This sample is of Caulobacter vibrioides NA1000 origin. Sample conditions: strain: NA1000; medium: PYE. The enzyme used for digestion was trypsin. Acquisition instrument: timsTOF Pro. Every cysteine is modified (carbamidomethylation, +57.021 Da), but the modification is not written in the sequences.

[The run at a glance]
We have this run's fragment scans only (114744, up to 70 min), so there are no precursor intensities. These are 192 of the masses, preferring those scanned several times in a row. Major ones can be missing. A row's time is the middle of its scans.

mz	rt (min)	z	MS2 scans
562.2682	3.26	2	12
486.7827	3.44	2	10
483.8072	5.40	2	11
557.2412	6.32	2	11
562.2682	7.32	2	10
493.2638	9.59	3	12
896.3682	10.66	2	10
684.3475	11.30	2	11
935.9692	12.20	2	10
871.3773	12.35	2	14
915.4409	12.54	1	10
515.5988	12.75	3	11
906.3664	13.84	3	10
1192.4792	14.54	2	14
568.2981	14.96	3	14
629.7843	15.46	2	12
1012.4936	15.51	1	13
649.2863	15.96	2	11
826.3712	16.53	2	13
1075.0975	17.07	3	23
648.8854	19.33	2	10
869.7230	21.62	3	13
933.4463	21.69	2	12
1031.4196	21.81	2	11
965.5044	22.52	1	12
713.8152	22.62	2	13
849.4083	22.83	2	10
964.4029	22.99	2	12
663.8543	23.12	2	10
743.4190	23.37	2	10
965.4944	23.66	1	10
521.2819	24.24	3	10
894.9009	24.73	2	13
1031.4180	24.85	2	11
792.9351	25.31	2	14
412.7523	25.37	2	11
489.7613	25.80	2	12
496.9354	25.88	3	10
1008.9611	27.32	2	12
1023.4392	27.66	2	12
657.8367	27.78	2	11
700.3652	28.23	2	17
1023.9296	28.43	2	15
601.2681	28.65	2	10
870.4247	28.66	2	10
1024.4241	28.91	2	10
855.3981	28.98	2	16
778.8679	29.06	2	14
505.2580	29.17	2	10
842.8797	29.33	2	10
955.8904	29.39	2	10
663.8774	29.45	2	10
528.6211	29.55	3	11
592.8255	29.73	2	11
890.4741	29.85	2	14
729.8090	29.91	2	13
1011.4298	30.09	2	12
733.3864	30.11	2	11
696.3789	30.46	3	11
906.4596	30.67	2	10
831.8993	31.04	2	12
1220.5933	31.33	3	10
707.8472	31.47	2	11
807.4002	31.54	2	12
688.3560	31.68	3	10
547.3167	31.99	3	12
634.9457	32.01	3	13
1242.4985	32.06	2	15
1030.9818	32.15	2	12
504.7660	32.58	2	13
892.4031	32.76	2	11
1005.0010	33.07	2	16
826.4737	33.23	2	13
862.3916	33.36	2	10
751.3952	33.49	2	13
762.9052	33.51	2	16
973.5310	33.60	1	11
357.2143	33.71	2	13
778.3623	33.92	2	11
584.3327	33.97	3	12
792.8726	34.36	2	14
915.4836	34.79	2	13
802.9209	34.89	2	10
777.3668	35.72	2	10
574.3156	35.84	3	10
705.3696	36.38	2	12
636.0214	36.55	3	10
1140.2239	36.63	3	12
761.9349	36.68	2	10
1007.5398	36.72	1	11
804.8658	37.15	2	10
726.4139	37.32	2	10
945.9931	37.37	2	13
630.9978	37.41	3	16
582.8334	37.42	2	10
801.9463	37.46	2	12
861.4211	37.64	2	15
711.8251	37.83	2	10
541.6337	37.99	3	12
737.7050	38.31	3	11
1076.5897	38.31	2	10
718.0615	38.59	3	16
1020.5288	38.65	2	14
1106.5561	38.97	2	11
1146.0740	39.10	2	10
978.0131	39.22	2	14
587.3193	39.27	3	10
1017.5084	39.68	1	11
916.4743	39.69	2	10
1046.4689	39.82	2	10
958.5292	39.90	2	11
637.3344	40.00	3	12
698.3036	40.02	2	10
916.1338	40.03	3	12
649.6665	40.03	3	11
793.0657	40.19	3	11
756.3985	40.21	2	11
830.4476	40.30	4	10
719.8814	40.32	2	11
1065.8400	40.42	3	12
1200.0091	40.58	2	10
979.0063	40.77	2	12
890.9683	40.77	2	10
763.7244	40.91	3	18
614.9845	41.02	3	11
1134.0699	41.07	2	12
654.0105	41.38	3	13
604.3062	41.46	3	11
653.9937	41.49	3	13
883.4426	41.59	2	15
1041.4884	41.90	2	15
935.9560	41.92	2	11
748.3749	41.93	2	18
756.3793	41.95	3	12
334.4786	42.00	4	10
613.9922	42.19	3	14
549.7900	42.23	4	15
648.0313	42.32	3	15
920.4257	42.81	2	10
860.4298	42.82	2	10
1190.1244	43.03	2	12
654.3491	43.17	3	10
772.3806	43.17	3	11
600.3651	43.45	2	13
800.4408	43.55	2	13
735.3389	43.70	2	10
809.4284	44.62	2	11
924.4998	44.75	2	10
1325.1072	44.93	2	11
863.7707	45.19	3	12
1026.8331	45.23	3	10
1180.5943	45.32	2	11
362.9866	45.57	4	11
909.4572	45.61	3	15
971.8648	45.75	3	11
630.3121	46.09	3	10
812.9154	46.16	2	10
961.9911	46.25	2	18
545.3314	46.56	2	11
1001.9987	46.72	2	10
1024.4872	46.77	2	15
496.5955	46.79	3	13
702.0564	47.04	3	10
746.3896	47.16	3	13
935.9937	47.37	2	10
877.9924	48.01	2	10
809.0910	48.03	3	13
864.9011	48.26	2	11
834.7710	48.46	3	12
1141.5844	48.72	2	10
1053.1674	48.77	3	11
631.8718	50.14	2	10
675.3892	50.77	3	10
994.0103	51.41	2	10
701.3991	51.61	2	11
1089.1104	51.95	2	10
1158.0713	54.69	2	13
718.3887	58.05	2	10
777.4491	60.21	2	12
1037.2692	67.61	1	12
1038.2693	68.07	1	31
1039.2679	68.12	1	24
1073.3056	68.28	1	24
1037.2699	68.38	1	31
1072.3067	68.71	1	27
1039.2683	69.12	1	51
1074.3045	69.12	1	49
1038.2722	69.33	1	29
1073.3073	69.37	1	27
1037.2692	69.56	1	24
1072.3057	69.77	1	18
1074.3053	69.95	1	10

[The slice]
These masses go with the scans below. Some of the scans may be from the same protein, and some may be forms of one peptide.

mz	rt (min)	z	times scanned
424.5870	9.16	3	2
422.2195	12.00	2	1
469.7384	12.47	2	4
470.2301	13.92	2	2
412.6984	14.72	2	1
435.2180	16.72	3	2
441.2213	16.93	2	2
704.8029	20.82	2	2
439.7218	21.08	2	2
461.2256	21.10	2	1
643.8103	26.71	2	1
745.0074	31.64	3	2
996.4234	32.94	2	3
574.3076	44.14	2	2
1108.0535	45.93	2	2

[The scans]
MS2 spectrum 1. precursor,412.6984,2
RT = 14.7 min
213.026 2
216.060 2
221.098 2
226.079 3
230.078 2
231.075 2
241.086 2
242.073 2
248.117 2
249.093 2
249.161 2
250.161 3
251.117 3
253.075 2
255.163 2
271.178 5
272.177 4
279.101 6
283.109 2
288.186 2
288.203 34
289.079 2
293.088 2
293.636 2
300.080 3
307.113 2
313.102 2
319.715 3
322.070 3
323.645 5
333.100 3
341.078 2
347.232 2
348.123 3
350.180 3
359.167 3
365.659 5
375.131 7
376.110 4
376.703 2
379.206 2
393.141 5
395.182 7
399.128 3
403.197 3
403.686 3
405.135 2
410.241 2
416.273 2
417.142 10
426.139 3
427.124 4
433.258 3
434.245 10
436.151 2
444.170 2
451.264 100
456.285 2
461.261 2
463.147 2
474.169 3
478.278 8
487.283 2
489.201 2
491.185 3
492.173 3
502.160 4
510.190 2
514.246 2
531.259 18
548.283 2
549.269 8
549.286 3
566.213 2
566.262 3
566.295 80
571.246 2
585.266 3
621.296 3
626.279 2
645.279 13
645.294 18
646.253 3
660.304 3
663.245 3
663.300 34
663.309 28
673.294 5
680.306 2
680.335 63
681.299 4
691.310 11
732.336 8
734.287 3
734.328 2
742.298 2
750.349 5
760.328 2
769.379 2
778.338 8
Peaks accounted for:
  230.078 internal ND
  242.073 b3-NH3
  271.178 y2-NH3
  288.203 y2
  393.141 internal NDY
  403.686 precursor-H2O^2
  433.258 y3-H2O
  434.245 y3-NH3
  451.264 y3
  548.283 y4-H2O
  549.269 y4-NH3
  566.295 y4
  663.309 y5-NH3
  680.335 y5
  750.349 y6-NH3
Hits:
1. GSNDYLR | 95%
Source protein: TonB-dependent receptor (CCNA_00858, A0A0H3C6P3)

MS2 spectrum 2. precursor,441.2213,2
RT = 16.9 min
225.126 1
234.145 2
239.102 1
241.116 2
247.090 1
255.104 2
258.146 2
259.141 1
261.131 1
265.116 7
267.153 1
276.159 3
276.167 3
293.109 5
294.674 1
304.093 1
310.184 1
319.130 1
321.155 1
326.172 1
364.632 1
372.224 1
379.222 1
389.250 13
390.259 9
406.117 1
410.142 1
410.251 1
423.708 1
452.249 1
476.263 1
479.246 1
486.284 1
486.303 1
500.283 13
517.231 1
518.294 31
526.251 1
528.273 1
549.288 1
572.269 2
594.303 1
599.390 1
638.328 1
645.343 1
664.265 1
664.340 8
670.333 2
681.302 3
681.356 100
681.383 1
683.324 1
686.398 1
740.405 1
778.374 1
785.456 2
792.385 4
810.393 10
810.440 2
Peaks accounted for:
  259.141 y2-NH3
  276.167 y2
  372.224 y3-NH3
  389.250 y3
  500.283 y4-H2O
  518.294 y4
  664.340 y5-NH3
  681.356 y5
  792.385 y6-H2O
  810.393 y6
Hits:
1. AEYEITR | 99%
Source protein: TonB-dependent receptor (CCNA_00858, A0A0H3C6P3)

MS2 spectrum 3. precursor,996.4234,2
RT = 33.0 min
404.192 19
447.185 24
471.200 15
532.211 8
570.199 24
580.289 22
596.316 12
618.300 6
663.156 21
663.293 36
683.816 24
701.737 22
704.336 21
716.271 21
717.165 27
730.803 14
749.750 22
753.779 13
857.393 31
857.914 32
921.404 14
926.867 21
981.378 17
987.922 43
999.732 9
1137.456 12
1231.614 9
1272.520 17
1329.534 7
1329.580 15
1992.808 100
Peaks accounted for:
  580.289 y5
  663.293 b6
  857.393 y7
  987.922 precursor-NH3^2
  1272.520 y11
  1329.534 y12
Hits:
1. TGLDFEGADNDYNNYGAR | 60%
2. anything else | 40%
Source protein: TonB-dependent receptor (CCNA_00858, A0A0H3C6P3), if the peptide is right

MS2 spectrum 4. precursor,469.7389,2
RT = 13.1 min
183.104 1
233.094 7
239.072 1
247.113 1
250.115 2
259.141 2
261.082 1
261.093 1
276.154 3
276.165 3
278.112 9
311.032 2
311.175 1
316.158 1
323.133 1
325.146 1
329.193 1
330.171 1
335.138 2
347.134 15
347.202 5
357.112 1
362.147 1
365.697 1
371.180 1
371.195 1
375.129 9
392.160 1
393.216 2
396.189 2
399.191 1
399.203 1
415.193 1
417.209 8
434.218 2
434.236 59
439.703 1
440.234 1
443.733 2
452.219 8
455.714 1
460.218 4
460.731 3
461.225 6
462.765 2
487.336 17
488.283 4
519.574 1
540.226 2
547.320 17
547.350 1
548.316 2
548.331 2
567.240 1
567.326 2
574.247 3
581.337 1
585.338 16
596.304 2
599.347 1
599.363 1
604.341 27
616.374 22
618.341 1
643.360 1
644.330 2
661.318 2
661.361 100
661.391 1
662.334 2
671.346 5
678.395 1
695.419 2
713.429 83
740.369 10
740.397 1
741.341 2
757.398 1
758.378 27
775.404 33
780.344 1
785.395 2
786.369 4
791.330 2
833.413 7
Peaks accounted for:
  250.115 a2
  259.141 y2-NH3
  261.082 b2-NH3
  276.165 y2
  278.112 b2
  329.193 y3-H2O
  335.138 b3
  347.202 y3
  375.129 b4-NH3
  392.160 b4
  417.209 y4-NH3
  434.236 y4
  460.731 precursor-H2O^2
  461.225 precursor-NH3^2
  547.320 y5
  604.341 y6
  643.360 y7-H2O
  644.330 y7-NH3
  661.361 y7
  757.398 y8-H2O
  758.378 y8-NH3
  775.404 y8
Hits:
1. YNGGISATR | 99%
Source protein: TonB-dependent receptor (CCNA_00858, A0A0H3C6P3)

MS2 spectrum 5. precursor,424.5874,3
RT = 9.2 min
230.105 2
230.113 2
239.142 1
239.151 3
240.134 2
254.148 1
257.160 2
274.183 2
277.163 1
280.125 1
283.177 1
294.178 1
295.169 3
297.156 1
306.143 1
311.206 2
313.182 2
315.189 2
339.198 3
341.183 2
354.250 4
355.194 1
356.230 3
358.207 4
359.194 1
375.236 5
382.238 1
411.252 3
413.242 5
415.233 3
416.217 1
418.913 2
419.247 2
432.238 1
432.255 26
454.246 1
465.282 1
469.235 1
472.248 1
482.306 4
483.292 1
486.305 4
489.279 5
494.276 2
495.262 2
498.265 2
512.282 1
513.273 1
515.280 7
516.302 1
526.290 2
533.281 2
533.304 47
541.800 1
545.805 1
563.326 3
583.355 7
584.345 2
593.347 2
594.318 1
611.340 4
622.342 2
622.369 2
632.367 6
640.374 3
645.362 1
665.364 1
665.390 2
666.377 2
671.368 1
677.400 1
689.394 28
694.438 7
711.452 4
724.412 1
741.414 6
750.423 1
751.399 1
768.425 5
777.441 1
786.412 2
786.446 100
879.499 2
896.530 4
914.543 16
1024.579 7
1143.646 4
Peaks accounted for:
  230.113 internal TQ
  254.148 internal PGV
  257.160 y2-NH3
  274.183 y2
  283.177 b5-H2O^2
  341.183 b3-NH3
  358.207 b3
  359.194 internal VTGT
  375.236 y3
  415.233 y4-NH3
  418.913 precursor-NH3^3
  419.247 precursor-NH3^3+i
  432.255 y4
  486.305 b4
  533.304 y5
  563.326 y11-H2O^2
  583.355 b5
  622.369 b6-H2O
  632.367 y6
  640.374 b6
  689.394 y7
  768.425 y8-H2O
  786.446 y8
  879.499 b9-H2O
  896.530 y9-H2O
  914.543 y9
  1024.579 y10-H2O
  1143.646 y11
Hits:
1. KTQKPGVTGTVR | 98%
Source protein: TonB-dependent receptor (CCNA_00858, A0A0H3C6P3)

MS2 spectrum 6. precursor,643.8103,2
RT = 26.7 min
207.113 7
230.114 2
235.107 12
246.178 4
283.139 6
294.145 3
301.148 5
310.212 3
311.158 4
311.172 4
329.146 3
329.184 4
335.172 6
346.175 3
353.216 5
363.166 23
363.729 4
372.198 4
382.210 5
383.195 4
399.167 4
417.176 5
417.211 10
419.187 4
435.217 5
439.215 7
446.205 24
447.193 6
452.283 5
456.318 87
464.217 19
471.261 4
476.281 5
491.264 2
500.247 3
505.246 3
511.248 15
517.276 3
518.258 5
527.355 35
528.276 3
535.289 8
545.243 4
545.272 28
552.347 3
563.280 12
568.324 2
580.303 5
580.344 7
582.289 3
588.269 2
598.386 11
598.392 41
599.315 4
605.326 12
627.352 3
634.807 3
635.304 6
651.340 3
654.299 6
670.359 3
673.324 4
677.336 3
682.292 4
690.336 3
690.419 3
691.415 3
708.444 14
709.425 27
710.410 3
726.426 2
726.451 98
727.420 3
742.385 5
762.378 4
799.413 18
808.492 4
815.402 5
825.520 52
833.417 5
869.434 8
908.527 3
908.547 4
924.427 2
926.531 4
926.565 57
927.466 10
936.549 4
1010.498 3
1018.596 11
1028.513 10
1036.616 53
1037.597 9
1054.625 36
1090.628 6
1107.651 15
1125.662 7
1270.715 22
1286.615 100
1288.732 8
Peaks accounted for:
  346.175 y3-NH3
  399.167 b4-H2O
  417.176 b4
  476.281 y4
  545.243 b6
  605.326 y5
  634.807 precursor-H2O^2
  635.304 precursor-NH3^2
  654.299 a7
  682.292 b7
  742.385 y6
  799.413 y7
  924.427 b9
  927.466 y9
  1010.498 y10-H2O
  1028.513 y10
  1286.615 precursor
Hits:
1. [Gln->pyro-Glu]-QFTGAGHELTSR | 90%
Source protein: TonB-dependent receptor (CCNA_00858, A0A0H3C6P3)

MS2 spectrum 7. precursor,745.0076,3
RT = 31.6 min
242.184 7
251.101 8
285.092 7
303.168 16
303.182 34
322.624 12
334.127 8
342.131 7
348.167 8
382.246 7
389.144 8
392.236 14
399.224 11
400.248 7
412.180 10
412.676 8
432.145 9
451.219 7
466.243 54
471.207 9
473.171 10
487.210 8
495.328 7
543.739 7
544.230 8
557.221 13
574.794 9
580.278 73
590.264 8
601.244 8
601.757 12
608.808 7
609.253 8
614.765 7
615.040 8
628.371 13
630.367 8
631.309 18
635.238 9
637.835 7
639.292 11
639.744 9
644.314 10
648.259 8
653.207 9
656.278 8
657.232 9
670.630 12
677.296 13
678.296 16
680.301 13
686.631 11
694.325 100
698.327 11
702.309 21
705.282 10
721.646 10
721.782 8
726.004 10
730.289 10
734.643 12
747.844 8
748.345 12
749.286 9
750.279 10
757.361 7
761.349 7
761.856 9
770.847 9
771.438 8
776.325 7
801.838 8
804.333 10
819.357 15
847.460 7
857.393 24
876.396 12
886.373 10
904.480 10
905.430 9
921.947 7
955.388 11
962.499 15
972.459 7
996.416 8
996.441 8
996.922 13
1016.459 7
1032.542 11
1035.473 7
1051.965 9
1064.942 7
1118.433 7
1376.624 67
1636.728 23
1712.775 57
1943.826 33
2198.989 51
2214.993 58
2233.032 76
Peaks accounted for:
  242.184 b2
  303.182 y3
  382.246 b4-H2O
  400.248 b4
  466.243 y4
  495.328 b5-H2O
  543.739 y9^2
  580.278 y5
  601.244 y10^2
  628.371 b6
  631.309 b12^2
  656.278 y12-H2O^2
  677.296 y6-NH3
  680.301 b13-NH3^2
  694.325 y6
  761.349 b14-H2O^2
  761.856 b14-H2O^2+i
  857.393 y7
  904.480 b8
  955.388 y8-NH3
  996.416 y18^2
  996.922 y18^2+i
  1032.542 b10
  1051.965 y19-NH3^2
  1376.624 b13
  1636.728 b15-NH3
  2233.032 precursor
Hits:
1. LKTGLDFEGADNDYNNYGAR | 99%
Source protein: TonB-dependent receptor (CCNA_00858, A0A0H3C6P3)

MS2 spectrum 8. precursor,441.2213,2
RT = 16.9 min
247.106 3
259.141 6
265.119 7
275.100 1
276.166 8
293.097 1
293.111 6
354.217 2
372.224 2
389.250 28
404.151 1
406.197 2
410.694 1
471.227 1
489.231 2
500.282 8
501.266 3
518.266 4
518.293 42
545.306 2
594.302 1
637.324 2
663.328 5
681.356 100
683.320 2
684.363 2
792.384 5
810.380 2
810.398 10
Same precursor as scan 2 and at about the same time. The peaks in common include that scan's y2, y3, y4, y5 and y6.
Peaks accounted for:
  259.141 y2-NH3
  265.119 internal EY-CO
  275.100 internal EY-H2O
  276.166 y2
  293.111 internal EY
  372.224 y3-NH3
  389.250 y3
  406.197 internal YEI
  500.282 y4-H2O
  501.266 y4-NH3
  518.293 y4
  681.356 y5
  792.384 y6-H2O
  810.398 y6
Hits:
1. AEYEITR | 99%
Source protein: TonB-dependent receptor (CCNA_00858, A0A0H3C6P3)

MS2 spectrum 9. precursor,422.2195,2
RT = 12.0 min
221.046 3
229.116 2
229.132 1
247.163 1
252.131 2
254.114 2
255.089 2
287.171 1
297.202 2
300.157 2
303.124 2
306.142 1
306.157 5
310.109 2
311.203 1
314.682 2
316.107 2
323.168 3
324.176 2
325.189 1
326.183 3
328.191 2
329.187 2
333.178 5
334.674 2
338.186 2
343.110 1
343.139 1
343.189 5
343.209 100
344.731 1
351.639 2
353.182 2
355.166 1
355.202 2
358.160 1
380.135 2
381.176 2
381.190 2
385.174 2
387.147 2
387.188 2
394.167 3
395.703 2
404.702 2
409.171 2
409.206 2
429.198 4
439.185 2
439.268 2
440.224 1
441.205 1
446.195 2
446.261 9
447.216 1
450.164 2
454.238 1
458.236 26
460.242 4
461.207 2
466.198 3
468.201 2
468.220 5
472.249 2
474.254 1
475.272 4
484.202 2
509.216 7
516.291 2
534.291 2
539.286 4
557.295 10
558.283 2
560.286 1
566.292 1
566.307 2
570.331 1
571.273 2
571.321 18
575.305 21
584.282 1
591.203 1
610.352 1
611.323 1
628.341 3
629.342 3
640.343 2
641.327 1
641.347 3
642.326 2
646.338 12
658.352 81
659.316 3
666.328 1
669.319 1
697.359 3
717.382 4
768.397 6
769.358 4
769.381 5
Peaks accounted for:
  229.132 y2-NH3
  326.183 y3-NH3
  343.209 y3
  440.224 y4-H2O
  441.205 y4-NH3
  458.236 y4
  484.202 b5-NH3
  571.321 y5
  640.343 y6-H2O
  641.327 y6-NH3
  658.352 y6
  669.319 b7
  768.397 y7-H2O
  769.381 y7-NH3
Hits:
1. GQSIDPAR | 99%
Source protein: TonB-dependent receptor (CCNA_00858, A0A0H3C6P3)

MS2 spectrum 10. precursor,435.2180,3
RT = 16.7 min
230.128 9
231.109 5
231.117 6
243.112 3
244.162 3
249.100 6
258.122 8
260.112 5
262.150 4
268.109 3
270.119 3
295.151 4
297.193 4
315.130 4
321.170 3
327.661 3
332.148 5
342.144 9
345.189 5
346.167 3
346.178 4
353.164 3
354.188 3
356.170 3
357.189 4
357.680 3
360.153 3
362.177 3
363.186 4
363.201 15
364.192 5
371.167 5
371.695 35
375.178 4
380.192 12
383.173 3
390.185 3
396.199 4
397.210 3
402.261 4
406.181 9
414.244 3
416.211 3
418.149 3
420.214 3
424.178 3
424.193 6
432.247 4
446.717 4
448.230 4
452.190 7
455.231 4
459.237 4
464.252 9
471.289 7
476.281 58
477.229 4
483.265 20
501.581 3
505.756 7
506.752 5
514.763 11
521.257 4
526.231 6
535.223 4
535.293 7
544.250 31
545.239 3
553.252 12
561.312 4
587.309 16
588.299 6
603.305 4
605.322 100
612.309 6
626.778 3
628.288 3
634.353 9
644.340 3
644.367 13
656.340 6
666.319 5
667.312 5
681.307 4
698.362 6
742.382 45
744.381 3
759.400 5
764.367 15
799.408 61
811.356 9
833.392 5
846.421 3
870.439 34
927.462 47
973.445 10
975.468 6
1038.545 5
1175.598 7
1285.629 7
Against scan 6, this peptide measures about 17.03 Da heavier. Recurring here: scan 6's y4, y5, y6, y7 and y9.
Peaks accounted for:
  230.128 y4-NH3^2
  258.122 b2-H2O
  262.150 y2
  345.189 y3-H2O
  346.167 y3-NH3
  360.153 b3-NH3
  363.186 y6-NH3^2
  363.201 y3
  371.695 y6^2
  380.192 internal HEL
  455.231 y9-H2O^2
  476.281 y4
  505.756 y10-H2O^2
  514.763 y10^2
  544.250 b6-H2O
  545.239 b6-NH3
  587.309 y5-H2O
  588.299 y11^2
  605.322 y5
  681.307 b7-H2O
  742.382 y6
  799.408 y7
  870.439 y8
  927.462 y9
Hits:
1. QFTGAGHELTSR | 99%
Source protein: TonB-dependent receptor (CCNA_00858, A0A0H3C6P3)

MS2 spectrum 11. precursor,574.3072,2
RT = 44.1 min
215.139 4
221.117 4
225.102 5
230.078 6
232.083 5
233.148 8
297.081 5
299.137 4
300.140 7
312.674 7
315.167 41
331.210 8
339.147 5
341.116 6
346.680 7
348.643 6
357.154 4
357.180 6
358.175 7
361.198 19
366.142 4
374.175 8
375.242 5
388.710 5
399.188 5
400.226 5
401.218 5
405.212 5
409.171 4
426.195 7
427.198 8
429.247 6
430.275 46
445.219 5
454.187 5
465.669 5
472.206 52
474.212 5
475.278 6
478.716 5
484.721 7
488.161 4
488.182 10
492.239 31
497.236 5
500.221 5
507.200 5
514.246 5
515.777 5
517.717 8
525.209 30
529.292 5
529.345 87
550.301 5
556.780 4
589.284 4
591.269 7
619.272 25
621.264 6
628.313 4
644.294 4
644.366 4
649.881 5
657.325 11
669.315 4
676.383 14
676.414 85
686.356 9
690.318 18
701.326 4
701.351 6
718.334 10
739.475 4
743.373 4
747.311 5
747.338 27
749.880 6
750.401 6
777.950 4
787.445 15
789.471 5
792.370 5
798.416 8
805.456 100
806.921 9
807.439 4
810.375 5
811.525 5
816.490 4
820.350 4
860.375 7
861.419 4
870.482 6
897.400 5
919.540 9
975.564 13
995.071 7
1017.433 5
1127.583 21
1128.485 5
Peaks accounted for:
  230.078 b3
  331.210 y3
  430.275 y4
  454.187 b5-H2O
  472.206 b5
  529.345 y5
  619.272 b6
  676.414 y6
  718.334 b7
  787.445 y7-H2O
  805.456 y7
  975.564 y9
Hits:
1. N[Deamidated]GGLEFVVVGR | 98%
Source protein: TonB-dependent receptor (CCNA_00858, A0A0H3C6P3)

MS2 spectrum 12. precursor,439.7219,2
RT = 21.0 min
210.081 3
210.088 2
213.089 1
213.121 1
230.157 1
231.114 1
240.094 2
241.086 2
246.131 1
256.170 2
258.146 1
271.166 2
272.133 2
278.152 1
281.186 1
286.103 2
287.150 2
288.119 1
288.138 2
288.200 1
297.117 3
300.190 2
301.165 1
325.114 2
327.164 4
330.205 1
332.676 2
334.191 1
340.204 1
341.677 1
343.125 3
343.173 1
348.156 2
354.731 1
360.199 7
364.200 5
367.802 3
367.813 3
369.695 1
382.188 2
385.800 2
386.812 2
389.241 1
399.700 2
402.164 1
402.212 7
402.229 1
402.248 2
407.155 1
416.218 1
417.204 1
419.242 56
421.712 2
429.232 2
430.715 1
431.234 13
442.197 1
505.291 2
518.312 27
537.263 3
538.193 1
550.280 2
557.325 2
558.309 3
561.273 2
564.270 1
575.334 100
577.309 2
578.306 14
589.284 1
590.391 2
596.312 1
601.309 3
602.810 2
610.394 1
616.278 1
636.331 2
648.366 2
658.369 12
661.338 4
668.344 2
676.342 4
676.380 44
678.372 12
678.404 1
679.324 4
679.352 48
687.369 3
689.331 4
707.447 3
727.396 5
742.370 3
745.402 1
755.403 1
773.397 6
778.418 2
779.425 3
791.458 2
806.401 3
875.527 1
Peaks accounted for:
  231.114 internal VM
  258.146 internal TGV
  286.103 b3-H2O
  288.138 internal GVM
  288.200 y2
  343.125 b4-H2O
  402.212 y3-NH3
  419.242 y3
  430.715 precursor-H2O^2
  442.197 b5-H2O
  518.312 y4
  558.309 y5-NH3
  575.334 y5
  658.369 y6-H2O
  676.380 y6
  745.402 y7-H2O
Hits:
1. DSTGVMIR | 99%
Source protein: TonB-dependent receptor (CCNA_00858, A0A0H3C6P3)

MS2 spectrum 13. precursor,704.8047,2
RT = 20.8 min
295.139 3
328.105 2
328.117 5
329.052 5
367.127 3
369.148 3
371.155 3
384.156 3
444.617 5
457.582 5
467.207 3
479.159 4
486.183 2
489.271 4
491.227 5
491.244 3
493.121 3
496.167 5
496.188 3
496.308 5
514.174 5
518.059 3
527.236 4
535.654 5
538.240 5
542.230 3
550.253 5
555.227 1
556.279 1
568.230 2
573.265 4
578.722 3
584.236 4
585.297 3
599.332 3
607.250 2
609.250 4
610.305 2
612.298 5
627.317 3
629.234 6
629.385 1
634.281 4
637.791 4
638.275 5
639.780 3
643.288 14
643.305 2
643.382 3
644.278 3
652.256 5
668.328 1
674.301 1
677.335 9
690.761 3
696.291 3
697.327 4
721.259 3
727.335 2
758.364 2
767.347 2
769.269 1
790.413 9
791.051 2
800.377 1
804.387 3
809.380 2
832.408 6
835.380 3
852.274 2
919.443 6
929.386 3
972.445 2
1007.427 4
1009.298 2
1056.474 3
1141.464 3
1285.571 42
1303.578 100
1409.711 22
Peaks accounted for: no ion series assigned
Hits: no peptide assigned

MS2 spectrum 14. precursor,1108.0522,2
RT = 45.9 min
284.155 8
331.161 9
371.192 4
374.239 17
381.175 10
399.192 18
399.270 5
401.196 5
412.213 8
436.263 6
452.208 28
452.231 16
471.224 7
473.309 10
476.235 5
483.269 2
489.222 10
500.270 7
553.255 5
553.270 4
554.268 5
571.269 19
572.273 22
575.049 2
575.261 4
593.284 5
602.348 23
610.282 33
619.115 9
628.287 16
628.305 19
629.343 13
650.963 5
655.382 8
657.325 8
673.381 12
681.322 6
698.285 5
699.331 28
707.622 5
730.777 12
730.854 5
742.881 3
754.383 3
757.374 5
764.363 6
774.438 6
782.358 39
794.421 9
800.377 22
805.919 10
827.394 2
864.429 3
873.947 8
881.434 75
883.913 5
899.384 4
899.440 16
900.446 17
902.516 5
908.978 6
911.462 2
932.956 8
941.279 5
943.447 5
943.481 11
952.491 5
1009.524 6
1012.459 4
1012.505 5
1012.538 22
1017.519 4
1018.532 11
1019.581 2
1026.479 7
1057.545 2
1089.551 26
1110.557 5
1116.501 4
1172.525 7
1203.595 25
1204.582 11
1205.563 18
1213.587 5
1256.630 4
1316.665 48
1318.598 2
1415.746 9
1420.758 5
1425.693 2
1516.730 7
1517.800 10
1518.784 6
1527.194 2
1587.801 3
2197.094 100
Peaks accounted for:
  284.155 a3
  331.161 internal TGAT
  371.192 a4
  374.239 y3
  381.175 b4-H2O
  399.192 b4
  452.208 b5-H2O
  473.309 y4
  553.255 b6-H2O
  571.269 b6
  593.284 y11-H2O^2
  602.348 y5
  610.282 b7-H2O
  628.287 b7
  655.382 y6-H2O
  673.381 y6
  681.322 b8-H2O
  699.331 b8
  774.438 y7
  782.358 b9-H2O
  794.421 y15^2
  800.377 b9
  864.429 y17-H2O^2
  881.434 b10-H2O
  899.440 b10
  900.446 y18-NH3^2
  908.978 y18^2
  943.481 y19-H2O^2
  952.491 y19^2
  1012.538 b11
  1017.519 y9
  1203.595 y11
  1316.665 y12
  1415.746 y13
  1587.801 y15
Hits:
1. [Gln->pyro-Glu]-QSLSATGATVLDADQTAEVLNK | 99%
Source protein: TonB-dependent receptor (CCNA_00858, A0A0H3C6P3)

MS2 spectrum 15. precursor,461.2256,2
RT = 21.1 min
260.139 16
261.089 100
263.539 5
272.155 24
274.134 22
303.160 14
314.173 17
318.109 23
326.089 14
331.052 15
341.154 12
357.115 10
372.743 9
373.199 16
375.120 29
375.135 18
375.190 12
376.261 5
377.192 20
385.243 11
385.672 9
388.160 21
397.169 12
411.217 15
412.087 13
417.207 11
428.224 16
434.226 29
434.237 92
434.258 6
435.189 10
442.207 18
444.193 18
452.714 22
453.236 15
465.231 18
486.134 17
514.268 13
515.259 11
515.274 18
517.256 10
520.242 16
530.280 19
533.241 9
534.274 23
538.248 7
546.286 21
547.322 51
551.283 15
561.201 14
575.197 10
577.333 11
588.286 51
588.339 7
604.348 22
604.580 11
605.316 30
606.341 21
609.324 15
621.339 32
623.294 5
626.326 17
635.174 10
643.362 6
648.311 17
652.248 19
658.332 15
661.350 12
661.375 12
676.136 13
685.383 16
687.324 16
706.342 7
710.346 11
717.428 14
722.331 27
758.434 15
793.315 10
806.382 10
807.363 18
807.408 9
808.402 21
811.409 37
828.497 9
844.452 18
Peaks accounted for:
  261.089 b2
  318.109 b3
  357.115 b4-H2O
  375.135 b4
  417.207 y4-NH3
  434.237 y4
  452.714 precursor-NH3^2
  547.322 y5
  604.348 y6
  643.362 y7-H2O
  661.375 y7
Hits:
1. YN[Ammonia-loss]GGISATR | 30%
2. anything else | 70%
Source protein: TonB-dependent receptor (CCNA_00858, A0A0H3C6P3), if the peptide is right

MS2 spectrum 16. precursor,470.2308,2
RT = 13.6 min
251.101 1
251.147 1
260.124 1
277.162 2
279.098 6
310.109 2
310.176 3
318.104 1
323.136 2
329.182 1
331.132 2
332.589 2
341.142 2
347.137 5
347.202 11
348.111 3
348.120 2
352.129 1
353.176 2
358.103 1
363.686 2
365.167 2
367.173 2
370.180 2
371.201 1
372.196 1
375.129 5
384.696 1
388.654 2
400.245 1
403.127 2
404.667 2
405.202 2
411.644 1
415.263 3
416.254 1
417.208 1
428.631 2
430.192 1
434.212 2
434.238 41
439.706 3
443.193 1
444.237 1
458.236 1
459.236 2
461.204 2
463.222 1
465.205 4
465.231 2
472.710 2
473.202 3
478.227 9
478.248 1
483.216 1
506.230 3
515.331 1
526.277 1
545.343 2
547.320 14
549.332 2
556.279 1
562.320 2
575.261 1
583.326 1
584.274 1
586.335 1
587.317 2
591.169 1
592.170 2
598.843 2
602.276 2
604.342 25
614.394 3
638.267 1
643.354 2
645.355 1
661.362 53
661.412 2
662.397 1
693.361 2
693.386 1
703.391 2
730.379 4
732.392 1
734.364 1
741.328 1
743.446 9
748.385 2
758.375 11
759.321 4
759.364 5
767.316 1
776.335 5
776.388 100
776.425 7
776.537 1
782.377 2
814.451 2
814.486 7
Compared with scan 4, this peptide measures about 0.98 Da heavier. Shared peaks include scan 4's y3, y4, y5, y6 and y7. Shifted by that mass: scan 4's b2 to 279.098, y8 to 776.388.
Peaks accounted for:
  251.101 a2
  260.124 internal SAT
  279.098 b2
  318.104 b3-H2O
  329.182 internal GISA
  347.202 y3
  375.129 b4-H2O
  417.208 y4-NH3
  434.238 y4
  478.227 a5
  506.230 b5
  547.320 y5
  586.335 y6-H2O
  587.317 y6-NH3
  604.342 y6
  643.354 y7-H2O
  661.362 y7
  758.375 y8-H2O
  759.364 y8-NH3
  776.388 y8
Hits:
1. YN[Deamidated]GGISATR | 99%
Source protein: TonB-dependent receptor (CCNA_00858, A0A0H3C6P3)

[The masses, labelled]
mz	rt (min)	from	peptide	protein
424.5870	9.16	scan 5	KTQKPGVTGTVR	TonB-dependent receptor (A0A0H3C6P3)
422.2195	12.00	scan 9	GQSIDPAR	TonB-dependent receptor (A0A0H3C6P3)
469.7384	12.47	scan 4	YNGGISATR	TonB-dependent receptor (A0A0H3C6P3)
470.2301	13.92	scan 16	YN[Deamidated]GGISATR	TonB-dependent receptor (A0A0H3C6P3)
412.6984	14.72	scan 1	GSNDYLR	TonB-dependent receptor (A0A0H3C6P3)
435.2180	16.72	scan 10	QFTGAGHELTSR	TonB-dependent receptor (A0A0H3C6P3)
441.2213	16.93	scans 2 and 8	AEYEITR	TonB-dependent receptor (A0A0H3C6P3)
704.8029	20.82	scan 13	no label	-
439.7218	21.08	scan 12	DSTGVMIR	TonB-dependent receptor (A0A0H3C6P3)
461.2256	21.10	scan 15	YN[Ammonia-loss]GGISATR (only a guess)	TonB-dependent receptor (A0A0H3C6P3), if the peptide is right
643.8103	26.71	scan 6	[Gln->pyro-Glu]-QFTGAGHELTSR	TonB-dependent receptor (A0A0H3C6P3)
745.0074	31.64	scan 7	LKTGLDFEGADNDYNNYGAR	TonB-dependent receptor (A0A0H3C6P3)
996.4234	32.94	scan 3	TGLDFEGADNDYNNYGAR (uncertain)	TonB-dependent receptor (A0A0H3C6P3), if the peptide is right
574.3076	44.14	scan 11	N[Deamidated]GGLEFVVVGR	TonB-dependent receptor (A0A0H3C6P3)
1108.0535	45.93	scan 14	[Gln->pyro-Glu]-QSLSATGATVLDADQTAEVLNK	TonB-dependent receptor (A0A0H3C6P3)

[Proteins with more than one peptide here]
- Scans 1, 2, 4, 5, 6, 7, 8, 9, 10, 11, 12, 14 and 16: 10 peptides of TonB-dependent receptor (CCNA_00858, A0A0H3C6P3). These scans cover residues 168-179, 188-196, 223-244, 299-306, 318-336, 383-402, 408-415, 463-469 and 579-589 of its 737 residues. Scans 3 and 15 may belong here too.